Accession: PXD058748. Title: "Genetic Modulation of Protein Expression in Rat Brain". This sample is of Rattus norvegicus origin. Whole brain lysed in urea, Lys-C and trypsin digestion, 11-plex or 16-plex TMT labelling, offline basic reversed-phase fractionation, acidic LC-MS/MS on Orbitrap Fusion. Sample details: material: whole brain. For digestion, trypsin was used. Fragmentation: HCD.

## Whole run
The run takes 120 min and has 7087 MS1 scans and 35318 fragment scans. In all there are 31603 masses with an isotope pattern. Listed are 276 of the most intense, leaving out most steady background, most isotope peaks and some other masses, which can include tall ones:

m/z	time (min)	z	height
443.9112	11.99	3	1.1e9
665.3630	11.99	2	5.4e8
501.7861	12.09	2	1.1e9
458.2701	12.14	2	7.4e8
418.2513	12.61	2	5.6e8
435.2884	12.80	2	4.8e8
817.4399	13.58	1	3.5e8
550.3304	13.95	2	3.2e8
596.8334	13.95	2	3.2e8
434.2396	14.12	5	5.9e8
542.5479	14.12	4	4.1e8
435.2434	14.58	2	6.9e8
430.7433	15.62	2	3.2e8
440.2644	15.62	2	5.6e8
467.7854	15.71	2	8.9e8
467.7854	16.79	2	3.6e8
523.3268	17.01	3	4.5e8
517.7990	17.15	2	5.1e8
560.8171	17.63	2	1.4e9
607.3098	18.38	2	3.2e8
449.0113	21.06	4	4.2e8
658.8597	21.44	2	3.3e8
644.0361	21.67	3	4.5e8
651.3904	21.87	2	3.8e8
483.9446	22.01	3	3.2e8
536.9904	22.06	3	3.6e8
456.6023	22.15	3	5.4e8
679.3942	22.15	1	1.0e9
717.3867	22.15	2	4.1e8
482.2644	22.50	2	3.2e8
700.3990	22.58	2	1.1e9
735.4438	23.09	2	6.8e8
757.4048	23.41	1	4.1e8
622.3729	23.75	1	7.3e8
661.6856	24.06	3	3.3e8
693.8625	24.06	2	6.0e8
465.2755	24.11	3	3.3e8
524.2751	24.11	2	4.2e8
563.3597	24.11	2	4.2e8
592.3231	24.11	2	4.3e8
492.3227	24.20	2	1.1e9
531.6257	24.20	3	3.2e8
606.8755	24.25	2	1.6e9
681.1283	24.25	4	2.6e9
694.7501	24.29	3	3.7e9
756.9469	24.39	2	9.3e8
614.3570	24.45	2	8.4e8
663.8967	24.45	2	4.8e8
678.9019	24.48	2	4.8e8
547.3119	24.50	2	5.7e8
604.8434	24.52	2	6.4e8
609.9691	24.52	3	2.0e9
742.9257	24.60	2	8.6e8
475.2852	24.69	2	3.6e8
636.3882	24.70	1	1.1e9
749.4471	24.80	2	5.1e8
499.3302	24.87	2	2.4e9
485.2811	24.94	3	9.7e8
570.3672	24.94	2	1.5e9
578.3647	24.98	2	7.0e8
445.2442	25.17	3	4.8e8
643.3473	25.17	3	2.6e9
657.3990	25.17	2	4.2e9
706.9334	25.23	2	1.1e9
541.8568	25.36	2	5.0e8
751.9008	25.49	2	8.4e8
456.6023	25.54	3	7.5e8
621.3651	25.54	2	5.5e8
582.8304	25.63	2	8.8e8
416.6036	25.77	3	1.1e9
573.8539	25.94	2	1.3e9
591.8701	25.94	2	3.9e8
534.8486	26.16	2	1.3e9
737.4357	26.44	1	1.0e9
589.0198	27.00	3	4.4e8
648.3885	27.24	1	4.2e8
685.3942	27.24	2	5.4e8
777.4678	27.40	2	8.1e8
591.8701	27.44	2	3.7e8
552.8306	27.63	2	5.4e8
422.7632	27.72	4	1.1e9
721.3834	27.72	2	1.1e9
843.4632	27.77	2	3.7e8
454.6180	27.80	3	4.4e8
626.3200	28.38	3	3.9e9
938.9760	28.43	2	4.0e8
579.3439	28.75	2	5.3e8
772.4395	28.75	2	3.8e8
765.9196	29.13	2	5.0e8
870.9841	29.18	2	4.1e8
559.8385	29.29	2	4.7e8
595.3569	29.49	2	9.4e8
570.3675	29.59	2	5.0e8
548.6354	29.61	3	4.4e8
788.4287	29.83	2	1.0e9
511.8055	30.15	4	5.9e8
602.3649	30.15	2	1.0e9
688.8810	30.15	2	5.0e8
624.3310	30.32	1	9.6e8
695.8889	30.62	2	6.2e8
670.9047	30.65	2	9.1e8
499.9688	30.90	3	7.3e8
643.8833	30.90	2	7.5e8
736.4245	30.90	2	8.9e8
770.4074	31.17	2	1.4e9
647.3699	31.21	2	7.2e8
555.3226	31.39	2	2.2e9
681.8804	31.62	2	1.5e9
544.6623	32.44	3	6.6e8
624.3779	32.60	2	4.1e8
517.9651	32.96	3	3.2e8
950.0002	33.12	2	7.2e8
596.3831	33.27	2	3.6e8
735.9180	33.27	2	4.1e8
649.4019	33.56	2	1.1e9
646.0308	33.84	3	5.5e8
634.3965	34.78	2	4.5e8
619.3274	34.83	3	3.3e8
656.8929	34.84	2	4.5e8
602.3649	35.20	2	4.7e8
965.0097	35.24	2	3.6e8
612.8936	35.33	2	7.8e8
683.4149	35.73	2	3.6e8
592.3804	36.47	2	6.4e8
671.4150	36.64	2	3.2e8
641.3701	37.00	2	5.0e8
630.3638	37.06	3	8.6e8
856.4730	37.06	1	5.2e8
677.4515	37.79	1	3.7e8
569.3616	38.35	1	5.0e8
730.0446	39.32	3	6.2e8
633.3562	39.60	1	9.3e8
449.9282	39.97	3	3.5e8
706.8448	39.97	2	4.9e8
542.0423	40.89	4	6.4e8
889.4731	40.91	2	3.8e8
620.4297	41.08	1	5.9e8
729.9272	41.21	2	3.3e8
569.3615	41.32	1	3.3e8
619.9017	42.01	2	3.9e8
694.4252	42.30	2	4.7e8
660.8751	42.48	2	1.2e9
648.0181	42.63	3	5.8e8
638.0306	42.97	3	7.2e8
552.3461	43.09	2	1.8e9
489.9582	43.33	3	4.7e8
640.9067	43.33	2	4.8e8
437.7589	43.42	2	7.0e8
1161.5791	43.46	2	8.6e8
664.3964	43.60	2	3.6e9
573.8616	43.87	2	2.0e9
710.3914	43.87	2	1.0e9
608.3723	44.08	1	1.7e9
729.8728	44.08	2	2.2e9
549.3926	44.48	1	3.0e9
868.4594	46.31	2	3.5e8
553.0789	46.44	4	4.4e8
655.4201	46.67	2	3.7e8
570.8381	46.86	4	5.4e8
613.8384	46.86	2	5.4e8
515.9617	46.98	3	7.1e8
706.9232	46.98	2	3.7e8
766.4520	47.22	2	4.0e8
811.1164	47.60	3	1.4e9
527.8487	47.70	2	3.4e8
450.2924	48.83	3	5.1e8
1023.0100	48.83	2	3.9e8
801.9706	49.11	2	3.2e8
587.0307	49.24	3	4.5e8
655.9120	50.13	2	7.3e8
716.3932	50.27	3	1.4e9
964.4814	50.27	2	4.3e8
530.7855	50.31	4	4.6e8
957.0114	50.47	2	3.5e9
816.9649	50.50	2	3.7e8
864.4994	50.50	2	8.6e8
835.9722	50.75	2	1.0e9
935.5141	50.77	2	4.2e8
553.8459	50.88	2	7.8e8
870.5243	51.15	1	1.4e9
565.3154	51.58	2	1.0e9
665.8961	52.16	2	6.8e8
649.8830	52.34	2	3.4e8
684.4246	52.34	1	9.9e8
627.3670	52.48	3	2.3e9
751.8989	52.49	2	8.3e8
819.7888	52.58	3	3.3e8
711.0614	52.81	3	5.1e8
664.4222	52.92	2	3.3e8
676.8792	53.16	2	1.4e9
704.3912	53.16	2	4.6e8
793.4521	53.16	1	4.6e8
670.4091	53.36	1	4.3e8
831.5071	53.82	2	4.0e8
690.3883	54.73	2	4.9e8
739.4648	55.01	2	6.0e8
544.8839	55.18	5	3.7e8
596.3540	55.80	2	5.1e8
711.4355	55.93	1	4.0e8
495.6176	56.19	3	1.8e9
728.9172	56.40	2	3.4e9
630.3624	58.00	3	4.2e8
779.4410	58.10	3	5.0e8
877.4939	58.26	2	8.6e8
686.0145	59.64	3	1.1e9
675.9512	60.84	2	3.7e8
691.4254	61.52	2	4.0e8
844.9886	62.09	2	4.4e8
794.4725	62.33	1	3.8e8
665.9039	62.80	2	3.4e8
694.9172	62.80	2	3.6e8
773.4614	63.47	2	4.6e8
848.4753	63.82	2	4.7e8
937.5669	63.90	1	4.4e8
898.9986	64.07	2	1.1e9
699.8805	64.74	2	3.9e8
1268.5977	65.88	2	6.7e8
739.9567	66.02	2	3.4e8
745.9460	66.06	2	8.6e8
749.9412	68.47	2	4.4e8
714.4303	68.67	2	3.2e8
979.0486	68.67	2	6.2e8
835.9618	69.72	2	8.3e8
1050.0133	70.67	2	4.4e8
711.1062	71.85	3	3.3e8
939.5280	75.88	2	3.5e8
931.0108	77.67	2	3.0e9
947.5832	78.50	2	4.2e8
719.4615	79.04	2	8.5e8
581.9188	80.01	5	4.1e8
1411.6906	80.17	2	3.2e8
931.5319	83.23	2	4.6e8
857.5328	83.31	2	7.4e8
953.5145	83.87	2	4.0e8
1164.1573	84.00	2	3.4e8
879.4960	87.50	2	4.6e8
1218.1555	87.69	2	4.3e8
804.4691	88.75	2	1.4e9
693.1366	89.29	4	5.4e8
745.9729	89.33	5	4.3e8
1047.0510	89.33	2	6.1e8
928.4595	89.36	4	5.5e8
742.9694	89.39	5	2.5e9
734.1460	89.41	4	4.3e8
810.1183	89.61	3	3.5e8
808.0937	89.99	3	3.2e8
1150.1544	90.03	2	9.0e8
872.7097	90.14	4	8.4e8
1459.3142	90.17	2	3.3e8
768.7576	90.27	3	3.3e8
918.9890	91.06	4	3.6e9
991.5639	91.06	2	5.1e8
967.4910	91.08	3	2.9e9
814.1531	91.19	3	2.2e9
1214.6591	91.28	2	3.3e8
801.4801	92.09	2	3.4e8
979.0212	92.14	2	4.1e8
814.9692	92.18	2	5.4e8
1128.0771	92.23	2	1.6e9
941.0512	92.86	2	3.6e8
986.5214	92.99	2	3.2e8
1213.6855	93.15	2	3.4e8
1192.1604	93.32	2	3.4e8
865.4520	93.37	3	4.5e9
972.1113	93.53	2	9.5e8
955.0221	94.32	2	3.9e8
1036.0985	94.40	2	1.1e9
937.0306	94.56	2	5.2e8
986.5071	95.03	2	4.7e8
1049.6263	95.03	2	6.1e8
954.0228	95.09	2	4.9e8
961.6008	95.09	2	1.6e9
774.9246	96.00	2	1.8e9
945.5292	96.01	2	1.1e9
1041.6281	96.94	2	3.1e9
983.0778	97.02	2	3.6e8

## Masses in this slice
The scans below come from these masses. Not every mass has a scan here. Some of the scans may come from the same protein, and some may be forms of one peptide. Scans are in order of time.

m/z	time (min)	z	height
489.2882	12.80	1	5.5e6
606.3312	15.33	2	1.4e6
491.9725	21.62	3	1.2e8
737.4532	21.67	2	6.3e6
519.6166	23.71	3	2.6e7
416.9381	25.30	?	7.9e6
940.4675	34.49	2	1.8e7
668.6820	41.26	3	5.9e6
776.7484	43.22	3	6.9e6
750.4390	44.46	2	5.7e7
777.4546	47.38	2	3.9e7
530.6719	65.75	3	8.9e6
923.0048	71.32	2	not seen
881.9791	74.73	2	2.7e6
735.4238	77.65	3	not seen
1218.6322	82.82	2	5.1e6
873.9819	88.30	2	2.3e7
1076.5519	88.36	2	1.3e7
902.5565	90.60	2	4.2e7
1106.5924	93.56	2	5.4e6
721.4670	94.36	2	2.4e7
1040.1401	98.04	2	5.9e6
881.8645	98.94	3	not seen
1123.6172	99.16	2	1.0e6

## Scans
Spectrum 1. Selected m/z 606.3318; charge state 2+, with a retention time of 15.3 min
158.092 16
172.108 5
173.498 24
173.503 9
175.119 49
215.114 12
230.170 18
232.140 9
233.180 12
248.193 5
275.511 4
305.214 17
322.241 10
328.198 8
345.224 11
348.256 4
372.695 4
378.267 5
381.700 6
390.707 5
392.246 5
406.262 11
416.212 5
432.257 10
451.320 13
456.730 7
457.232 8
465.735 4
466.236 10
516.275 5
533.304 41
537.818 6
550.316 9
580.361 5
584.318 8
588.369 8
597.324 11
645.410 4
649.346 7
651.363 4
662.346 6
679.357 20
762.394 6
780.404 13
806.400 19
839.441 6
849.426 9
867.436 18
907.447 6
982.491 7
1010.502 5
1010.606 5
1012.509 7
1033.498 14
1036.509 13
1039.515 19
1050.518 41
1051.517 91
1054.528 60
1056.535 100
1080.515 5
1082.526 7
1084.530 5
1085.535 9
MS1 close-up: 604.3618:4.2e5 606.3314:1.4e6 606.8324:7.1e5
Rank 1: (+304.21)-TGSETSLGR, 0.99
Source protein: Mitochondrial fission factor (Mff, A0A0G2K2M2)
Interpreted peaks:
175.119 y1
232.140 y2
345.224 y3
432.257 y4
533.304 y5
662.346 y6
806.400 y8
406.262 b1
550.316 b3
679.357 b4
780.404 b5
867.436 b6
158.092 y1-NH3
215.114 y2-NH3
328.198 y3-NH3
516.275 y5-NH3
762.394 b5-H2O
849.426 b6-H2O
378.267 a1
651.363 a4
839.441 a6
597.324 precursor-H2O^2+
305.214 cleaved tag

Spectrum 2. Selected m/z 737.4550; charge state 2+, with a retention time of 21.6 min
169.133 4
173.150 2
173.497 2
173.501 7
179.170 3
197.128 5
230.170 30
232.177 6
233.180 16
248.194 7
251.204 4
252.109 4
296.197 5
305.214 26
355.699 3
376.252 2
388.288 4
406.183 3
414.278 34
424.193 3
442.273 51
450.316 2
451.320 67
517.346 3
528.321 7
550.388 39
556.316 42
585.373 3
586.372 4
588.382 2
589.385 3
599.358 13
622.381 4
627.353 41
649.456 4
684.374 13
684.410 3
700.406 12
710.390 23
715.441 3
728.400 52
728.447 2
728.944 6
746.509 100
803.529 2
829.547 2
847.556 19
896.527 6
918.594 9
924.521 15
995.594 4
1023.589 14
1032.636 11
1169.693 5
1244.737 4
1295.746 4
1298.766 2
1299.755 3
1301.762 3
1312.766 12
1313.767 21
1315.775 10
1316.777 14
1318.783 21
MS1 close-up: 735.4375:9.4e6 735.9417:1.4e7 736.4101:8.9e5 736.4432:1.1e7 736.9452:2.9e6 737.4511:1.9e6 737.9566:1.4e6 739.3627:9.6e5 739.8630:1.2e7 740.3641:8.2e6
Rank 1: (+304.21)-HNATPVVK(+304.21), 0.99
Source protein: Metabotropic glutamate receptor 2 (Grm2, P31421)
Interpreted peaks:
451.320 y1
550.388 y2
649.456 y3
746.509 y4
847.556 y5
918.594 y6
1032.636 y7
442.273 b1
556.316 b2
627.353 b3
728.400 b4
924.521 b6
1023.589 b7
829.547 y5-H2O
710.390 b4-H2O
355.699 b4-H2O^2+
414.278 a1
528.321 a2
599.358 a3
700.406 a4
896.527 a6
995.594 a7
728.447 precursor-H2O^2+
728.944 precursor-NH3^2+
169.133 int PV-CO
197.128 int PV
296.197 int PVV
305.214 cleaved tag

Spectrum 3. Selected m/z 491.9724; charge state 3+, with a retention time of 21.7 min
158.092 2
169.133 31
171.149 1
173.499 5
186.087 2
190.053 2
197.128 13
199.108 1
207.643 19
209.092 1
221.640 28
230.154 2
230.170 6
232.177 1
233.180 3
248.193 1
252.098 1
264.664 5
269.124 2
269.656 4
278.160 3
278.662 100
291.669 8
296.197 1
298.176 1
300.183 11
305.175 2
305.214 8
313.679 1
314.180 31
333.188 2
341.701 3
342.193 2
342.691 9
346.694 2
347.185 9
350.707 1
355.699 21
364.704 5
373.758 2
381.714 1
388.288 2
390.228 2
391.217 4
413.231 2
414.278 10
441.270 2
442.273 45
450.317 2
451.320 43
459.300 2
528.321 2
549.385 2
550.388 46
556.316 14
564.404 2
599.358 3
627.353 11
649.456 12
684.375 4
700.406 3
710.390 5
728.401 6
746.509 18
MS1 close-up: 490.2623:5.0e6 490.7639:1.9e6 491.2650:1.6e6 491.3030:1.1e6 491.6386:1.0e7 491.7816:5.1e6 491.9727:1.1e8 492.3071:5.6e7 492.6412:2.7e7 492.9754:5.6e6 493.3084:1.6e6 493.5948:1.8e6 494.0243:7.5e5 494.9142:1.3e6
Same neutral mass as scan 2, at another charge and at about the same time. Shared peaks include scan 2's b1, b2, b3, b4, y1, y2, y3 and y4.
Rank 1: (+304.21)-HNATPVVK(+304.21), 0.99
Source protein: Metabotropic glutamate receptor 2 (Grm2, P31421)
Interpreted peaks:
451.320 y1
550.388 y2
649.456 y3
746.509 y4
373.758 y4^2+
442.273 b1
221.640 b1^2+
556.316 b2
278.662 b2^2+
627.353 b3
314.180 b3^2+
728.401 b4
364.704 b4^2+
413.231 b5^2+
269.656 b2-H2O^2+
305.175 b3-H2O^2+
710.390 b4-H2O
355.699 b4-H2O^2+
414.278 a1
528.321 a2
599.358 a3
700.406 a4
158.092 int NA-CO
169.133 int PV-CO
186.087 int NA
197.128 int PV
199.108 int TP
296.197 int PVV
298.176 int TPV
305.214 cleaved tag

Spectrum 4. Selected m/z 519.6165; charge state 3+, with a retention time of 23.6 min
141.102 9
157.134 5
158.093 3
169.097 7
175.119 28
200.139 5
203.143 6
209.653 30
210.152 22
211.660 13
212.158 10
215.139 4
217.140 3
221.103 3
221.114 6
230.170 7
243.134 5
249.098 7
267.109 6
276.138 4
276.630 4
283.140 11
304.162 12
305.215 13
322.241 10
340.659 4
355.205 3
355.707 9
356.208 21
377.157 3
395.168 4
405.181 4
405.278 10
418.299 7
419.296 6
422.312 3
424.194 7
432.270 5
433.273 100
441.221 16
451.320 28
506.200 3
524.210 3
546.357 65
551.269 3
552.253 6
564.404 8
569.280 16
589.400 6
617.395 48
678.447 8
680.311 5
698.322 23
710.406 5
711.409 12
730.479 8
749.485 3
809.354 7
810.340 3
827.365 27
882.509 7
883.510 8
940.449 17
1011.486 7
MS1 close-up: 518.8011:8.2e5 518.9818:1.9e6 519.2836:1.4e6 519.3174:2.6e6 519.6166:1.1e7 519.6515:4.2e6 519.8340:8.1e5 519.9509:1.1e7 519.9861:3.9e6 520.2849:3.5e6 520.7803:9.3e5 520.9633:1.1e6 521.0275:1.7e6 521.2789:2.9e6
Rank 1: (+304.21)-QLALEEQHER, 0.99
Source protein: HECT domain E3 ubiquitin protein ligase 4 (Hectd4, A0A8I5ZZM0)
Interpreted peaks:
175.119 y1
304.162 y2
441.221 y3
221.114 y3^2+
569.280 y4
698.322 y5
827.365 y6
940.449 y7
1011.486 y8
433.273 b1
546.357 b2
617.395 b3
730.479 b4
158.093 y1-NH3
424.194 y3-NH3
551.269 y4-H2O
552.253 y4-NH3
276.138 y4-H2O^2+
276.630 y4-NH3^2+
680.311 y5-H2O
340.659 y5-H2O^2+
809.354 y6-H2O
810.340 y6-NH3
405.181 y6-H2O^2+
405.278 a1
589.400 a3
215.139 int LE-CO
243.134 int LE
249.098 int HE-H2O
267.109 int HE
377.157 int EQH-H2O
395.168 int EQH
524.210 int EEQH
305.215 cleaved tag

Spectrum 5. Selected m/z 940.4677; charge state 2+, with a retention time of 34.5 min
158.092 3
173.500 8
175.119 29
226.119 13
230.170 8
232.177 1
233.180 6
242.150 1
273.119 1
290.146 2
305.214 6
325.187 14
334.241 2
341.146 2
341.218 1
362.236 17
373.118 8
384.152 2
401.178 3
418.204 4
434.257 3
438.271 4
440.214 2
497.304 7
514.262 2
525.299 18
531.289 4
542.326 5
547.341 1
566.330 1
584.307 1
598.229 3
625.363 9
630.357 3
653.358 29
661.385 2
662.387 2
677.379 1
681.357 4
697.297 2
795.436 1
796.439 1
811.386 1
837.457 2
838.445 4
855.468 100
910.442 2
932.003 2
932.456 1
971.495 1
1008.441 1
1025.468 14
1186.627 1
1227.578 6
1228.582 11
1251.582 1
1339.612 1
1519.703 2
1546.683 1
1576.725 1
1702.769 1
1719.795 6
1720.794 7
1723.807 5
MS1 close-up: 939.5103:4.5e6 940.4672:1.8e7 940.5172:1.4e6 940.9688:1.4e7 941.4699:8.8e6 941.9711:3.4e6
Rank 1: (+304.21)-GYQPC(+57.02)DPQVIQDR, 0.99
Source protein: Spectrin beta chain (LOC314251, A6HCB4)
Interpreted peaks:
175.119 y1
290.146 y2
418.204 y3
531.289 y4
630.357 y5
855.468 y7
1227.578 y10
362.236 b1
525.299 b2
653.358 b3
910.442 b5
1025.468 b6
158.092 y1-NH3
273.119 y2-NH3
401.178 y3-NH3
514.262 y4-NH3
837.457 y7-H2O
838.445 y7-NH3
1008.441 b6-NH3
334.241 a1
497.304 a2
625.363 a3
226.119 int QP
242.150 int IQ
325.187 int PQV
341.146 int DPQ
341.218 int QVI
373.118 int PC(+57.02)D
438.271 int PQVI
440.214 int DPQV
566.330 int PQVIQ
598.229 int PC(+57.02)DPQ
681.357 int PQVIQD
697.297 int PC(+57.02)DPQV
305.214 cleaved tag

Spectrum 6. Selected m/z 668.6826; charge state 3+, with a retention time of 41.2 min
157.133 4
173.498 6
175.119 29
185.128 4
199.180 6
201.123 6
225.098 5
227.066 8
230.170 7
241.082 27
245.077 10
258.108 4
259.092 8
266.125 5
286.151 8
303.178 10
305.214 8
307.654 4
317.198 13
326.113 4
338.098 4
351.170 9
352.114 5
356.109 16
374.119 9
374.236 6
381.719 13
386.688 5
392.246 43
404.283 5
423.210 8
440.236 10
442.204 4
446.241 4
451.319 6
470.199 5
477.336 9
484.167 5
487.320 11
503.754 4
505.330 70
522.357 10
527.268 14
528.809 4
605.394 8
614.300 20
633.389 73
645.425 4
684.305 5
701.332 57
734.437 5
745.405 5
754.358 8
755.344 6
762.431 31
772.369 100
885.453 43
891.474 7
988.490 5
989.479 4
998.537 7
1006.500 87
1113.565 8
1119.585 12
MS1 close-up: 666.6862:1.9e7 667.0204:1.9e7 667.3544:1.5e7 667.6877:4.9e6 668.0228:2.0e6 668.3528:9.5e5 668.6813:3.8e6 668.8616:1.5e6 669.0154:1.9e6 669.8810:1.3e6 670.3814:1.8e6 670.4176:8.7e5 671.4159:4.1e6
Rank 1: (+304.21)-SLQEEDLLASSSHQR, 0.99
Source protein: MIA SH3 domain ER export factor 3 (Mia3, A0ABK0LMS4)
Interpreted peaks:
175.119 y1
303.178 y2
440.236 y3
527.268 y4
614.300 y5
307.654 y5^2+
701.332 y6
351.170 y6^2+
772.369 y7
386.688 y7^2+
885.453 y8
998.537 y9
1113.565 y10
392.246 b1
505.330 b2
633.389 b3
762.431 b4
891.474 b5
1006.500 b6
1119.585 b7
286.151 y2-NH3
423.210 y3-NH3
684.305 y6-NH3
754.358 y7-H2O
755.344 y7-NH3
487.320 b2-H2O
745.405 b4-NH3
988.490 b6-H2O
989.479 b6-NH3
477.336 a2
605.394 a3
734.437 a4
157.133 int LA-CO
185.128 int LA
225.098 int SH
227.066 int ED-H2O
241.082 int EE-H2O
245.077 int ED
258.108 int QE
259.092 int EE
266.125 int HQ
356.109 int EED-H2O
374.119 int EED
305.214 cleaved tag

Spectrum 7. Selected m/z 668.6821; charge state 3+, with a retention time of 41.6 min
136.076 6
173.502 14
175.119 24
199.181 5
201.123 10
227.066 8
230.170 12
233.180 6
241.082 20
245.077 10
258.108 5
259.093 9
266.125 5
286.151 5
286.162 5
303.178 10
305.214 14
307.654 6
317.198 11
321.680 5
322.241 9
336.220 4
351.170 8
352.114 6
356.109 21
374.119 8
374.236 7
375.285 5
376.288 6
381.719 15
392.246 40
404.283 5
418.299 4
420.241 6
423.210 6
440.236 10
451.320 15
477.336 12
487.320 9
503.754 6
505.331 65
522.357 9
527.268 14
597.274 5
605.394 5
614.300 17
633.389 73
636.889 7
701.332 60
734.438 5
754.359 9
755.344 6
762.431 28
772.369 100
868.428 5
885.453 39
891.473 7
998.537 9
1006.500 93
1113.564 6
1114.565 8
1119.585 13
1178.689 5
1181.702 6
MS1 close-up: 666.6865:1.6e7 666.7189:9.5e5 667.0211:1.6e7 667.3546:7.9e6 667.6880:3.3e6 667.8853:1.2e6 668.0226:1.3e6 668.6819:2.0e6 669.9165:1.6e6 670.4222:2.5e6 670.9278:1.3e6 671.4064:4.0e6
Same precursor as scan 6 and at about the same time. Shared peaks include that scan's y5, y5^2+, y6, y6^2+, y7, y8, y9 and y10.
Rank 1: (+304.21)-SLQEEDLLASSSHQR, 0.99
Source protein: MIA SH3 domain ER export factor 3 (Mia3, A0ABK0LMS4)
Interpreted peaks:
175.119 y1
303.178 y2
440.236 y3
527.268 y4
614.300 y5
307.654 y5^2+
701.332 y6
351.170 y6^2+
772.369 y7
885.453 y8
998.537 y9
1113.564 y10
392.246 b1
505.331 b2
633.389 b3
762.431 b4
891.473 b5
1006.500 b6
1119.585 b7
286.151 y2-NH3
423.210 y3-NH3
597.274 y5-NH3
754.359 y7-H2O
755.344 y7-NH3
868.428 y8-NH3
487.320 b2-H2O
477.336 a2
605.394 a3
734.438 a4
227.066 int ED-H2O
241.082 int EE-H2O
245.077 int ED
258.108 int QE
259.093 int EE
266.125 int HQ
356.109 int EED-H2O
374.119 int EED
305.214 cleaved tag
1114.565 y10 isotope

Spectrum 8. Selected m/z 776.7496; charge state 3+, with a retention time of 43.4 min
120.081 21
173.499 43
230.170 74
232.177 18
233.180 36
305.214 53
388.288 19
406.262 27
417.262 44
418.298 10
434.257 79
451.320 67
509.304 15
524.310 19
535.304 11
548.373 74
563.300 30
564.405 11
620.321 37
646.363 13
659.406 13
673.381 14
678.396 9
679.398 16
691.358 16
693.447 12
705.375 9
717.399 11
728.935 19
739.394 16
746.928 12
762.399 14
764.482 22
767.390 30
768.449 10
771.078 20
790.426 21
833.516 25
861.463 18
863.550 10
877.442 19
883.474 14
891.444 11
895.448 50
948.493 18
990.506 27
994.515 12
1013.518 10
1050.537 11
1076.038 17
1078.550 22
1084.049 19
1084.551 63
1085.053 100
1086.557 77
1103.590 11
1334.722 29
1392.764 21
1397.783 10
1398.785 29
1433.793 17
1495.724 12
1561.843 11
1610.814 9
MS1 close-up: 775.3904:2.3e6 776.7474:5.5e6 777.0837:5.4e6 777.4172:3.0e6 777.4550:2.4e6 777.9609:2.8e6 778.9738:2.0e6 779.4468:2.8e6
Rank 1: (+304.21)-EEGFQVGTEVDREPK(+304.21), 0.99
Source protein: Oxidoreductase-like domain containing 1 (Oxld1, M0R3T0)
Interpreted peaks:
451.320 y1
548.373 y2
833.516 y4
417.262 y4^2+
524.310 y6^2+
1334.722 y9
1433.793 y10
717.399 y10^2+
1561.843 y11
883.474 y13^2+
434.257 b1
563.300 b2
620.321 b3
767.390 b4
895.448 b5
994.515 b6
1495.724 b11
659.406 y3-H2O
877.442 b5-H2O
406.262 a1
535.304 a2
739.394 a4
771.078 precursor-NH3^3+
120.081 F immonium
305.214 cleaved tag

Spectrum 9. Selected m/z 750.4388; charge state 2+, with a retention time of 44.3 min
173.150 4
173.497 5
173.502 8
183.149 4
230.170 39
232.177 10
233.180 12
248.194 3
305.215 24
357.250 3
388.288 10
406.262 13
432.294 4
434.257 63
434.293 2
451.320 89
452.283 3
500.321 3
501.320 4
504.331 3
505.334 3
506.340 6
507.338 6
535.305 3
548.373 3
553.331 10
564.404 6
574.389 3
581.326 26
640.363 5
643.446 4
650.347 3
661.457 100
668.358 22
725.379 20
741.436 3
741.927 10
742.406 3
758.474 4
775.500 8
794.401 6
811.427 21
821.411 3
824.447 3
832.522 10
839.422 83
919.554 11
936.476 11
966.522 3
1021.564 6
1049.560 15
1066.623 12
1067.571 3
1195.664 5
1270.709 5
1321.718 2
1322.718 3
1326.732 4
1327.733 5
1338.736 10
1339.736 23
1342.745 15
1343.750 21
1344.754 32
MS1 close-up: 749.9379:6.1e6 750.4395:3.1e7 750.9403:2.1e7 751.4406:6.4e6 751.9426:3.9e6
Rank 1: (+304.21)-EFSGNPIK(+304.21), 0.99
Source protein: RNA-binding protein FUS (Fus, F7FDP3)
Interpreted peaks:
451.320 y1
564.404 y2
661.457 y3
775.500 y4
832.522 y5
919.554 y6
1066.623 y7
434.257 b1
581.326 b2
668.358 b3
725.379 b4
839.422 b5
936.476 b6
1049.560 b7
434.293 y1-NH3
643.446 y3-H2O
758.474 y4-NH3
650.347 b3-H2O
821.411 b5-H2O
406.262 a1
553.331 a2
640.363 a3
811.427 a5
1021.564 a7
741.436 precursor-H2O^2+
741.927 precursor-NH3^2+
305.215 cleaved tag

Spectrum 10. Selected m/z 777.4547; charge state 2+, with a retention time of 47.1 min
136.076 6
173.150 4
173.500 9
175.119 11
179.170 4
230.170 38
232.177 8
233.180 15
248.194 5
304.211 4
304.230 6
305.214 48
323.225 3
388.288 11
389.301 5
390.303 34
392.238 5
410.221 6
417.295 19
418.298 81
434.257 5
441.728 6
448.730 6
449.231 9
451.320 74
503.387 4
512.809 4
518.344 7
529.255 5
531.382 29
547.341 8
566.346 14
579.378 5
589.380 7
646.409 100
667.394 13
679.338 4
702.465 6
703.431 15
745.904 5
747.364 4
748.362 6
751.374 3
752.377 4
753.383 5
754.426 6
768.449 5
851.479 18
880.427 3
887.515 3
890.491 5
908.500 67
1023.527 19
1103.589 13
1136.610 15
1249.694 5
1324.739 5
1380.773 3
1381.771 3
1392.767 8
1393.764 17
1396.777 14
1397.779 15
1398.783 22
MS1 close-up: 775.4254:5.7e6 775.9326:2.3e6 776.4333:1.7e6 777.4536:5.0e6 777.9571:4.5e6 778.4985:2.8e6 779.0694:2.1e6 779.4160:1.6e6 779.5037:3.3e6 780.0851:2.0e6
Rank 1: (+304.21)-LLDGPSTDK(+304.21), 0.99
Source protein: Transcription elongation factor A protein 1 (Tcea1, Q4KLL0)
Interpreted peaks:
451.320 y1
566.346 y2
667.394 y3
754.426 y4
851.479 y5
908.500 y6
1023.527 y7
1136.610 y8
418.298 b1
531.382 b2
646.409 b3
703.431 b4
887.515 b6
1103.589 b8
890.491 y6-H2O
390.303 a1
503.387 a2
768.449 precursor-H2O^2+
305.214 cleaved tag

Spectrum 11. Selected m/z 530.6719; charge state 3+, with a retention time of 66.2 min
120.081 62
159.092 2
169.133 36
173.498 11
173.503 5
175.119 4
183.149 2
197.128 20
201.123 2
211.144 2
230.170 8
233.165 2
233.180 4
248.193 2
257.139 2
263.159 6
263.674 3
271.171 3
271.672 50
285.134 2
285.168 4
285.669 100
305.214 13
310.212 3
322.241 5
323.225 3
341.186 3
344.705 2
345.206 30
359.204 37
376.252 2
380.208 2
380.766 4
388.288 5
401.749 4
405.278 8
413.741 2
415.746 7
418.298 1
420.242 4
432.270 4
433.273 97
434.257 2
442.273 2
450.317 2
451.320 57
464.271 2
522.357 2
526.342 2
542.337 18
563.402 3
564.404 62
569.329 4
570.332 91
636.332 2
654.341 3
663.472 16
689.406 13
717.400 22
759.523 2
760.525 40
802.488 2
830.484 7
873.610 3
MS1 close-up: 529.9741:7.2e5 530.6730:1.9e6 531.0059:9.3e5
Rank 1: (+304.21)-DSIPLPVIK(+304.21), 0.90
Source protein: Ral GTPase-activating protein subunit beta (Ralgapb, P86410)
Interpreted peaks:
451.320 y1
564.404 y2
663.472 y3
760.525 y4
380.766 y4^2+
873.610 y5
420.242 b1
310.212 int LPV
305.214 cleaved tag

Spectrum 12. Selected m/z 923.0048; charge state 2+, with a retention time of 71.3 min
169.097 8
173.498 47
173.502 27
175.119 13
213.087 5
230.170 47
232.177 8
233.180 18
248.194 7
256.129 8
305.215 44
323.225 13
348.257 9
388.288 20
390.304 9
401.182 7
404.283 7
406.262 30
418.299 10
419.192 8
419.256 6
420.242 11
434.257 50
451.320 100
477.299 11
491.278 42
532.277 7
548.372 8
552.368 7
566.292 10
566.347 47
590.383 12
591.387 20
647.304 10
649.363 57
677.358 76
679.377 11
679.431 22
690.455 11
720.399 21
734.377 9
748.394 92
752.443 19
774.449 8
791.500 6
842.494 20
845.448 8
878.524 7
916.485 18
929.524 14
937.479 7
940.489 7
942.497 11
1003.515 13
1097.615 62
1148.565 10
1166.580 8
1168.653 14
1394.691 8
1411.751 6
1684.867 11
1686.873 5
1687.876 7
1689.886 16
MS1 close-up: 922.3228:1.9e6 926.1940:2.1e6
Rank 1: (+304.21)-EGWAPASYIDK(+304.21), 0.99
Source protein: SH3 and PX domains 2A (Sh3pxd2a, A0ABK0LP68)
Interpreted peaks:
451.320 y1
566.347 y2
679.431 y3
842.494 y4
929.524 y5
1097.615 y7
1168.653 y8
1411.751 y10
434.257 b1
491.278 b2
677.358 b3
748.394 b4
845.448 b5
916.485 b6
1003.515 b7
1166.580 b8
1394.691 b10
1148.565 b8-H2O
406.262 a1
649.363 a3
720.399 a4
169.097 int AP
256.129 int PAS
419.192 int PASY
532.277 int PASYI
647.304 int PASYID
305.215 cleaved tag

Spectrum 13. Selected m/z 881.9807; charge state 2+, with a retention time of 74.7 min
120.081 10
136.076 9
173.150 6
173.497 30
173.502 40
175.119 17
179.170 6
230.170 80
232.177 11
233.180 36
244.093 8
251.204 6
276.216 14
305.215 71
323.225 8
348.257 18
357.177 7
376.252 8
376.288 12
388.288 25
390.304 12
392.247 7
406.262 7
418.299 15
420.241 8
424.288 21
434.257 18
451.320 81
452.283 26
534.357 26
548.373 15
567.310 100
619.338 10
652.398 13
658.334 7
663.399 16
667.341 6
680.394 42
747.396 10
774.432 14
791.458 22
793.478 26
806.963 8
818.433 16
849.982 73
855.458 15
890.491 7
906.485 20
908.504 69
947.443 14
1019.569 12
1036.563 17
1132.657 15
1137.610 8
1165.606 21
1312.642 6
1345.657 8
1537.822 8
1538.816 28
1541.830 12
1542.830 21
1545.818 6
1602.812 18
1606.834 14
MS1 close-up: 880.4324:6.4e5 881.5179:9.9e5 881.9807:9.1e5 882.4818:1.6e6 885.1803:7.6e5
Rank 1: (+304.21)-FDILDQEM(+15.99)K(+304.21), 0.99
Source protein: Spectrin beta chain (LOC314251, A6HCB4)
Interpreted peaks:
451.320 y1
855.458 y4
452.283 b1
567.310 b2
680.394 b3
793.478 b4
908.504 b5
1036.563 b6
1165.606 b7
1312.642 b8
534.357 y2-CH4SO
663.399 y3-CH4SO
791.458 y4-CH4SO
906.485 y5-CH4SO
1019.569 y6-CH4SO
1132.657 y7-CH4SO
890.491 b5-H2O
424.288 a1
652.398 a3
1137.610 a7
849.982 precursor-CH4SO^2+
357.177 int LDQ
120.081 F immonium
305.215 cleaved tag

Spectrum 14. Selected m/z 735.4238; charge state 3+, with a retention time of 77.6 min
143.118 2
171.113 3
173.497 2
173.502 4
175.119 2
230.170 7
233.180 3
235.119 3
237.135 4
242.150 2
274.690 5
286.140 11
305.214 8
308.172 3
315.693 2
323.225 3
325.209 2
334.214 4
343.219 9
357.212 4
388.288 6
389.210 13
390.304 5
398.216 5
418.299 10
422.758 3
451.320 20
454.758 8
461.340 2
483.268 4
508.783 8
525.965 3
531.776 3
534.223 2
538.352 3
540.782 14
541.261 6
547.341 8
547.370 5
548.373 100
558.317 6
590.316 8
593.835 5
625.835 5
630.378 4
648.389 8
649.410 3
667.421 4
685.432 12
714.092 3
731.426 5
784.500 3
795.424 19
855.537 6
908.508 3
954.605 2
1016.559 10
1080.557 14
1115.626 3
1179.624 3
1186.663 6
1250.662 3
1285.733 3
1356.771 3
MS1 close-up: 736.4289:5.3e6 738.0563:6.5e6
Rank 1: (+304.21)-IETM(+15.99)LGDVAVAVHPK(+304.21), 0.99
Source protein: Valine--tRNA ligase (Vars1, Q04462)
Interpreted peaks:
451.320 y1
548.373 y2
274.690 y2^2+
685.432 y3
343.219 y3^2+
784.500 y4
855.537 y5
954.605 y6
418.299 b1
547.341 b2
648.389 b3
795.424 b4
908.508 b5
1080.557 b7
1179.624 b8
1250.662 b9
667.421 y3-H2O
630.378 b3-H2O
731.426 b4-CH4SO
1016.559 b7-CH4SO
1115.626 b8-CH4SO
1186.663 b9-CH4SO
1285.733 b10-CH4SO
1356.771 b11-CH4SO
390.304 a1
714.092 precursor-CH4SO^3+
143.118 int LG-CO
171.113 int LG
235.119 int HP
237.135 int VH
242.150 int AVA
286.140 int LGD
308.172 int AVH
305.214 cleaved tag

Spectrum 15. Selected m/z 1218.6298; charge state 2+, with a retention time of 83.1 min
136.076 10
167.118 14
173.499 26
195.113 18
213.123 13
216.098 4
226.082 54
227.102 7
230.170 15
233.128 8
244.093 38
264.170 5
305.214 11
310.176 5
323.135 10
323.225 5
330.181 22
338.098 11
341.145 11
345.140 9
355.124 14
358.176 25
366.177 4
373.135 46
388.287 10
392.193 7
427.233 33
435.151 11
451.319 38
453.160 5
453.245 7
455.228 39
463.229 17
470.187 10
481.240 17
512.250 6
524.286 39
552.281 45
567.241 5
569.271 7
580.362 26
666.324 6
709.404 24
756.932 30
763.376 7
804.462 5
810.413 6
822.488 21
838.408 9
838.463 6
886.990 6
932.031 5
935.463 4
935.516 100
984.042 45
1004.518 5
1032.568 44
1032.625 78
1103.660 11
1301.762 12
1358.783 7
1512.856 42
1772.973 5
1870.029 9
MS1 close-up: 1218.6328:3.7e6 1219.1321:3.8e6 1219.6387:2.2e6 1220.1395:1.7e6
Rank 1: (+42.01)-SNEPPPPYPGGPTAPLLEEK(+304.21), 0.99
Source protein: Cell death-inducing p53-target protein 1 (Cdip1, Q5U2U6)
Interpreted peaks:
451.319 y1
580.362 y2
709.404 y3
822.488 y4
1032.625 y6
1103.660 y7
1301.762 y9
1358.783 y10
1512.856 y12
756.932 y12^2+
838.463 y13^2+
1772.973 y14
886.990 y14^2+
1870.029 y15
935.516 y15^2+
984.042 y16^2+
1032.568 y17^2+
244.093 b2
373.135 b3
470.187 b4
567.241 b5
226.082 b2-H2O
355.124 b3-H2O
453.160 b4-NH3
216.098 a2
345.140 a3
167.118 int PP-CO
195.113 int PP
227.102 int EP
323.135 int NEP-H2O
341.145 int NEP
358.176 int PPY
455.228 int PPPY
481.240 int PGGPTA
512.250 int PPYPG
552.281 int PPPPY
569.271 int PPYPGG
136.076 Y immonium
305.214 cleaved tag

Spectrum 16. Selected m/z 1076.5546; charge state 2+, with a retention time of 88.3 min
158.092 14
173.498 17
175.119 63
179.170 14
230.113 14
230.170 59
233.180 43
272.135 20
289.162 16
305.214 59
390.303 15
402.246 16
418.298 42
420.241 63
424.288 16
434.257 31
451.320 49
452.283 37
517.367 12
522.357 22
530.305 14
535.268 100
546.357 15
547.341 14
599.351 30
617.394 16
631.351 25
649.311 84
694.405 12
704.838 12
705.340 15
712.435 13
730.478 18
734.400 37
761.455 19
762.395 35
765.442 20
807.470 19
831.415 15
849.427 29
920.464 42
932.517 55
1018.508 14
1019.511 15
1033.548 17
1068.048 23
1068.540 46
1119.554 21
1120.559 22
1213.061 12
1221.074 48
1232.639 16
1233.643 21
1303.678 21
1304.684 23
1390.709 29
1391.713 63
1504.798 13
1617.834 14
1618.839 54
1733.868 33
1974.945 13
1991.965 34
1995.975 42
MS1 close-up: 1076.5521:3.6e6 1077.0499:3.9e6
Rank 1: (+304.21)-DDNISALTNC(+57.02)ITQLNR, 0.99
Source protein: MIA SH3 domain ER export factor 3 (Mia3, A0ABK0LMS4)
Interpreted peaks:
175.119 y1
289.162 y2
402.246 y3
530.305 y4
631.351 y5
1018.508 y8
1119.554 y9
1232.639 y10
1303.678 y11
1390.709 y12
1617.834 y14
420.241 b1
535.268 b2
649.311 b3
762.395 b4
849.427 b5
920.464 b6
1033.548 b7
158.092 y1-NH3
272.135 y2-NH3
831.415 b5-H2O
734.400 a4
1068.048 precursor-NH3^2+
305.214 cleaved tag
1019.511 y8 isotope
1120.559 y9 isotope
1233.643 y10 isotope
1304.684 y11 isotope

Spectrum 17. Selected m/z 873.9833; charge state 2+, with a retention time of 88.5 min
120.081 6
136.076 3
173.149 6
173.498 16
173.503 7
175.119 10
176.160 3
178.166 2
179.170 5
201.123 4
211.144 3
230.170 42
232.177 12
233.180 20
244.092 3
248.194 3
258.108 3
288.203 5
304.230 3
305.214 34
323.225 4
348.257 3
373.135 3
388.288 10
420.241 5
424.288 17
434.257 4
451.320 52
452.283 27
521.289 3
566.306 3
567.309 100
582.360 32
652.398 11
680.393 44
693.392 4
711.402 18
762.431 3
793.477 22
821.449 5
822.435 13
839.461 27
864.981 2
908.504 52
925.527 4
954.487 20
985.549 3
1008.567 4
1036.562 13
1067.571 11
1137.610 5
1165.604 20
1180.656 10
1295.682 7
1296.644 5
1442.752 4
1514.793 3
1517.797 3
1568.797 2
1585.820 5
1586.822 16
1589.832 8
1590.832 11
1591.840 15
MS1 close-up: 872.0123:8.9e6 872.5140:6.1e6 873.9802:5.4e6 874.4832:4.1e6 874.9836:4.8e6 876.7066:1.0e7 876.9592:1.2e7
Against scan 13, this peptide measures about 15.99 Da lighter. Recurring here: that scan's b1, b2, b3, b4, b5, b6, b7 and y1. Moved by the same mass: scan 13's b8 to 1296.644, y4 to 839.461.
Rank 1: (+304.21)-FDILDQEMK(+304.21), 0.99
Source protein: Spectrin beta chain (LOC314251, A6HCB4)
Interpreted peaks:
451.320 y1
582.360 y2
711.402 y3
839.461 y4
954.487 y5
1067.571 y6
1180.656 y7
1295.682 y8
452.283 b1
567.309 b2
680.393 b3
793.477 b4
908.504 b5
1036.562 b6
1165.604 b7
1296.644 b8
693.392 y3-H2O
821.449 y4-H2O
822.435 y4-NH3
424.288 a1
652.398 a3
1008.567 a6
1137.610 a7
864.981 precursor-H2O^2+
244.092 int DQ
258.108 int QE
373.135 int DQE
120.081 F immonium
305.214 cleaved tag

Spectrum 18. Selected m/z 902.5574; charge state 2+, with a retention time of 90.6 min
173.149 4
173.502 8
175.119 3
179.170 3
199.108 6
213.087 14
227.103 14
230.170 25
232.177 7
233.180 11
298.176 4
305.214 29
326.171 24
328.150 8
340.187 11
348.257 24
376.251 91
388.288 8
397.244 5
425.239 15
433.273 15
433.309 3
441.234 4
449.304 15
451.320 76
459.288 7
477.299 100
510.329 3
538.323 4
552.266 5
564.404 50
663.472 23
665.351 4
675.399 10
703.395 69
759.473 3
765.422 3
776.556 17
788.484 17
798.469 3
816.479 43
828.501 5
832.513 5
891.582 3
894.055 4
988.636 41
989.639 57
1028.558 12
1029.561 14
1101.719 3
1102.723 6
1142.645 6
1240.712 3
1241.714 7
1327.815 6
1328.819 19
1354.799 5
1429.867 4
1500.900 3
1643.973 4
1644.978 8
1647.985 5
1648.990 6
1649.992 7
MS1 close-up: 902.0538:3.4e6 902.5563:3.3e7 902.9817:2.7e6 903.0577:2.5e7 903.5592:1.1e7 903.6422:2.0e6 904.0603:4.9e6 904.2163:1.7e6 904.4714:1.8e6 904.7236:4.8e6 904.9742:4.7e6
Rank 1: (+304.21)-ATPEIPDIVLK(+304.21), 0.99
Source protein: MIA SH3 domain ER export factor 3 (Mia3, A0ABK0LMS4)
Interpreted peaks:
451.320 y1
564.404 y2
663.472 y3
776.556 y4
891.582 y5
988.636 y6
1101.719 y7
1327.815 y9
376.251 b1
477.299 b2
703.395 b4
816.479 b5
1028.558 b7
1240.712 b9
433.309 y1-H2O
459.288 b2-H2O
798.469 b5-H2O
348.257 a1
449.304 a2
675.399 a4
788.484 a5
199.108 int TP
213.087 int PD
227.103 int PE
326.171 int IPD
328.150 int TPE
340.187 int PEI
425.239 int PDIV
441.234 int TPEI
538.323 int PDIVL
552.266 int PEIPD
665.351 int PEIPDI
305.214 cleaved tag
1029.561 b7 isotope

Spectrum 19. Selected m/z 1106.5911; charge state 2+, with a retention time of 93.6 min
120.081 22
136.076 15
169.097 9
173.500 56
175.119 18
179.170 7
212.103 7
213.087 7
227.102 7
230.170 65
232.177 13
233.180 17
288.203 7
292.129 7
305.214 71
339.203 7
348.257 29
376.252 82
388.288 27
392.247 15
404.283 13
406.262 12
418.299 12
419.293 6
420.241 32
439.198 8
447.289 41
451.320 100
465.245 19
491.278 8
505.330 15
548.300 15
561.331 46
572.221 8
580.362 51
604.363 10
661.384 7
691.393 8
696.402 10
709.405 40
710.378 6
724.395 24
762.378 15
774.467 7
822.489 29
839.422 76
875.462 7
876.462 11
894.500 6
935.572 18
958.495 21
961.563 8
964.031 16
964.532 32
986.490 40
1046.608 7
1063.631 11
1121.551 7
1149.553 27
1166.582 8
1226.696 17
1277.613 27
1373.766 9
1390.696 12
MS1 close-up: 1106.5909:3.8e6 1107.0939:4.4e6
Rank 1: (+304.21)-AANYDFYQLLEEK(+304.21), 0.99
Source protein: Nonsense-mediated mRNA decay factor SMG8 (Smg8, D3ZQ80)
Interpreted peaks:
451.320 y1
580.362 y2
709.405 y3
822.489 y4
935.572 y5
1063.631 y6
1226.696 y7
1373.766 y8
376.252 b1
447.289 b2
561.331 b3
724.395 b4
839.422 b5
986.490 b6
1149.553 b7
1277.613 b8
1390.696 b9
691.393 y3-H2O
1046.608 y6-NH3
348.257 a1
419.293 a2
696.402 a4
958.495 a6
1121.551 a7
292.129 int YQ
439.198 int FYQ
120.081 F immonium
136.076 Y immonium
305.214 cleaved tag

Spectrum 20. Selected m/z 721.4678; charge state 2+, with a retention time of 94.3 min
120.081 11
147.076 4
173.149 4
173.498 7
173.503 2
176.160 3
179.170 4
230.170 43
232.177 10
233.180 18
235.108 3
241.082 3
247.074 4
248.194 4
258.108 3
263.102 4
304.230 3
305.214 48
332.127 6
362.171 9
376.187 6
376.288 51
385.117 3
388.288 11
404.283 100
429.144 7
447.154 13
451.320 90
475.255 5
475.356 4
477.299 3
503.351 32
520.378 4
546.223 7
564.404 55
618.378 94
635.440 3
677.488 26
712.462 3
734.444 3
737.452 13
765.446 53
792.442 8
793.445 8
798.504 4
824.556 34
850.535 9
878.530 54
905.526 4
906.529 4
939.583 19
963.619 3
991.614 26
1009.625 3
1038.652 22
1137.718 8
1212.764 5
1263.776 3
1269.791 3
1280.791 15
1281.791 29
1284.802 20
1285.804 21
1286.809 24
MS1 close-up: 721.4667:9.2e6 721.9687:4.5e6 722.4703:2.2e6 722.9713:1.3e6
Rank 1: (+304.21)-VVDFLLK(+304.21), 0.98
Source protein: Lysophosphatidylcholine acyltransferase 1 (Lpcat1, Q1HAQ0)
Interpreted peaks:
451.320 y1
564.404 y2
677.488 y3
824.556 y4
939.583 y5
1038.652 y6
404.283 b1
503.351 b2
618.378 b3
765.446 b4
878.530 b5
991.614 b6
376.288 a1
475.356 a2
737.452 a4
850.535 a5
963.619 a6
712.462 precursor-H2O^2+
235.108 int DF-CO
263.102 int DF
362.171 int VDF
376.187 int DFL
475.255 int VDFL
120.081 F immonium
305.214 cleaved tag

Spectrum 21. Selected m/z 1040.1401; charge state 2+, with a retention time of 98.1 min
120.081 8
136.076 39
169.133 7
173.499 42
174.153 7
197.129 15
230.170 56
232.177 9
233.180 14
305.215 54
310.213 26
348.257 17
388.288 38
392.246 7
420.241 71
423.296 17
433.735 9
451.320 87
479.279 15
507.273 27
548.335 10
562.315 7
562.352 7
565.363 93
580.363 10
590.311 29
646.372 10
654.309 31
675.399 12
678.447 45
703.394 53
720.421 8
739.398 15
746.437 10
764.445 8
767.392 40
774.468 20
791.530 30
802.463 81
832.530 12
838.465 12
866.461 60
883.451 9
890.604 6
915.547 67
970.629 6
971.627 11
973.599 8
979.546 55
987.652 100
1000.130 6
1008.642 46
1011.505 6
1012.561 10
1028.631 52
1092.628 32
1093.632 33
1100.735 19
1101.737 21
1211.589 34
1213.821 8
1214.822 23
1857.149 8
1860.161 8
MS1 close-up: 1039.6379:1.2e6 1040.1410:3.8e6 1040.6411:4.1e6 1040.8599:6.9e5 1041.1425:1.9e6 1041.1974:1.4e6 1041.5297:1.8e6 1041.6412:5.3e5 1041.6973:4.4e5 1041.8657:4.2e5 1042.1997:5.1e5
Rank 1: (+304.21)-DSM(+15.99)LVLLPVLLNK(+304.21), 0.99
Source protein: Syntaxin binding protein 3 (Stxbp3, Q99PV2)
Interpreted peaks:
451.320 y1
565.363 y2
678.447 y3
791.530 y4
890.604 y5
987.652 y6
1100.735 y7
1213.821 y8
420.241 b1
507.273 b2
654.309 b3
767.392 b4
866.461 b5
979.546 b6
1092.628 b7
548.335 y2-NH3
970.629 y6-NH3
590.311 b3-CH4SO
703.394 b4-CH4SO
802.463 b5-CH4SO
915.547 b6-CH4SO
1028.631 b7-CH4SO
392.246 a1
479.279 a2
739.398 a4
838.465 a5
169.133 int PV-CO
197.129 int PV
310.213 int LPV
423.296 int VLLP
305.215 cleaved tag
1093.632 b7 isotope
1101.737 y7 isotope

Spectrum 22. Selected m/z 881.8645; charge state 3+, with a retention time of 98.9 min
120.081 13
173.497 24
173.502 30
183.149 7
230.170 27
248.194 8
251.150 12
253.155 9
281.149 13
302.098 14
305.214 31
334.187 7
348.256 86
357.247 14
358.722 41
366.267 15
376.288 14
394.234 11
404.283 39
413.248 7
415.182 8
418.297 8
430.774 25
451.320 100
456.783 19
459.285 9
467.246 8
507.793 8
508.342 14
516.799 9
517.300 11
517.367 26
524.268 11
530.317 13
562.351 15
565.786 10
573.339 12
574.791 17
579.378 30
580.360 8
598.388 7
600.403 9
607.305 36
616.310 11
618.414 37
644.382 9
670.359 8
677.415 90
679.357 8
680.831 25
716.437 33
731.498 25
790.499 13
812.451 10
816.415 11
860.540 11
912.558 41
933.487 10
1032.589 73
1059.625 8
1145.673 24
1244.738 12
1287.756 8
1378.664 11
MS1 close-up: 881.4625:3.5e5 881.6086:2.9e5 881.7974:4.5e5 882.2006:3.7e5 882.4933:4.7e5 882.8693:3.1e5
Rank 1: (+304.21)-VLTLEGDLVLGGLFPVHQK(+304.21), 0.99
Source protein: Metabotropic glutamate receptor 2 (Grm2, P31421)
Interpreted peaks:
451.320 y1
579.378 y2
716.437 y3
358.722 y3^2+
912.558 y5
456.783 y5^2+
1059.625 y6
530.317 y6^2+
404.283 b1
517.367 b2
618.414 b3
731.498 b4
860.540 b5
1032.589 b7
1145.673 b8
1244.738 b9
562.351 y2-NH3
600.403 b3-H2O
376.288 a1
302.098 int EGD
334.187 int PVH
415.182 int LEGD
120.081 F immonium
305.214 cleaved tag

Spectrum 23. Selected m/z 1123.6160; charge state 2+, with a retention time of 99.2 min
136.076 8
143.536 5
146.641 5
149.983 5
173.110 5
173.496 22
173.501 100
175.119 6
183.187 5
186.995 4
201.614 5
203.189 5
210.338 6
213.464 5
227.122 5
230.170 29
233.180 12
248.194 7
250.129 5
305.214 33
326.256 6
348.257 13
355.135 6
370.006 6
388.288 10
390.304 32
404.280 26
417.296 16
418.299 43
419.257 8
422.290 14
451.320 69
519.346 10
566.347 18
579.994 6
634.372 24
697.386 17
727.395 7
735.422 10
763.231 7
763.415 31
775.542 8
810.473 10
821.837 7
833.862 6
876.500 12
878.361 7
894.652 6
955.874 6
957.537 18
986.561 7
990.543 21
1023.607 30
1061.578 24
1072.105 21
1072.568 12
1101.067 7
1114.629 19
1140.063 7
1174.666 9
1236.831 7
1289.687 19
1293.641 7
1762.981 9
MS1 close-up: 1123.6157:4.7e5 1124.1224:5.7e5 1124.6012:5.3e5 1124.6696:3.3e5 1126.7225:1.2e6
Rank 1: (+304.21)-ITDEINAIDFLMDK(+304.21), 0.99
Source protein: UDP-glucose glycoprotein glucosyltransferase 2 (ENSRNOG00000063112, A0A8I6AAP2)
Interpreted peaks:
451.320 y1
566.347 y2
697.386 y3
810.473 y4
957.537 y5
1072.568 y6
418.299 b1
519.346 b2
634.372 b3
763.415 b4
876.500 b5
990.543 b6
1061.578 b7
1174.666 b8
1289.687 b9
390.304 a1
735.422 a4
305.214 cleaved tag

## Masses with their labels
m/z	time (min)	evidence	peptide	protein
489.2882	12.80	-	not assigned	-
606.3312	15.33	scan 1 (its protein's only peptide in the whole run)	(+304.21)-TGSETSLGR	Mff (rests on one peptide)
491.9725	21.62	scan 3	(+304.21)-HNATPVVK(+304.21)	Grm2
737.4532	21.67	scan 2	(+304.21)-HNATPVVK(+304.21)	Grm2
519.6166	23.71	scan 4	(+304.21)-QLALEEQHER	Hectd4
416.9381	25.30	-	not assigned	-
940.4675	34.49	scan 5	(+304.21)-GYQPC(+57.02)DPQVIQDR	Spectrin beta chain (A6HCB4)
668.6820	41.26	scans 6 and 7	(+304.21)-SLQEEDLLASSSHQR	Mia3
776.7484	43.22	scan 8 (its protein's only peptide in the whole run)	(+304.21)-EEGFQVGTEVDREPK(+304.21)	Oxld1 (rests on one peptide)
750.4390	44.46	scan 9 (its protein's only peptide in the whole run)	(+304.21)-EFSGNPIK(+304.21)	Fus (rests on one peptide)
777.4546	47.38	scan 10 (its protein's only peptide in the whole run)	(+304.21)-LLDGPSTDK(+304.21)	Tcea1 (rests on one peptide)
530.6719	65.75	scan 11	(+304.21)-DSIPLPVIK(+304.21)	Ralgapb
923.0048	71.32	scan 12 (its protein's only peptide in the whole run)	(+304.21)-EGWAPASYIDK(+304.21)	Sh3pxd2a (rests on one peptide)
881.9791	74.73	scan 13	(+304.21)-FDILDQEM(+15.99)K(+304.21)	Spectrin beta chain (A6HCB4)
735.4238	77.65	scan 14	(+304.21)-IETM(+15.99)LGDVAVAVHPK(+304.21)	Vars1
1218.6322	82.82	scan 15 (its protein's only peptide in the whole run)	(+42.01)-SNEPPPPYPGGPTAPLLEEK(+304.21)	Cdip1 (rests on one peptide)
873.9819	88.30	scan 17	(+304.21)-FDILDQEMK(+304.21)	Spectrin beta chain (A6HCB4)
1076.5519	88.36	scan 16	(+304.21)-DDNISALTNC(+57.02)ITQLNR	Mia3
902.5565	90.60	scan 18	(+304.21)-ATPEIPDIVLK(+304.21)	Mia3
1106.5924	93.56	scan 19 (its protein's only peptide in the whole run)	(+304.21)-AANYDFYQLLEEK(+304.21)	Smg8 (rests on one peptide)
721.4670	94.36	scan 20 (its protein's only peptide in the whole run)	(+304.21)-VVDFLLK(+304.21)	Lpcat1 (rests on one peptide)
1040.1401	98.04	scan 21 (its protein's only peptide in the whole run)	(+304.21)-DSM(+15.99)LVLLPVLLNK(+304.21)	Stxbp3 (rests on one peptide)
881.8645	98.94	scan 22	(+304.21)-VLTLEGDLVLGGLFPVHQK(+304.21)	Grm2
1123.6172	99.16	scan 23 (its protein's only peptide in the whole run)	(+304.21)-ITDEINAIDFLMDK(+304.21)	UDP-glucose glycoprotein glucosyltransferase 2 (A0A8I6AAP2) (rests on one peptide)

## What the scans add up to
- Scans 2, 3 and 22: 2 peptides of Metabotropic glutamate receptor 2 (Grm2, P31421). These scans cover residues 25-43 and 592-599 of its 872 residues.
- Scans 5, 13 and 17: 2 peptides of Spectrin beta chain (LOC314251, A6HCB4). These scans cover residues 599-611 and 890-898 of its 2347 residues.
- Scans 6, 7, 16 and 18: 3 peptides of MIA SH3 domain ER export factor 3 (Mia3, A0ABK0LMS4). These scans cover residues 402-416, 894-904 and 1465-1480 of its 1968 residues.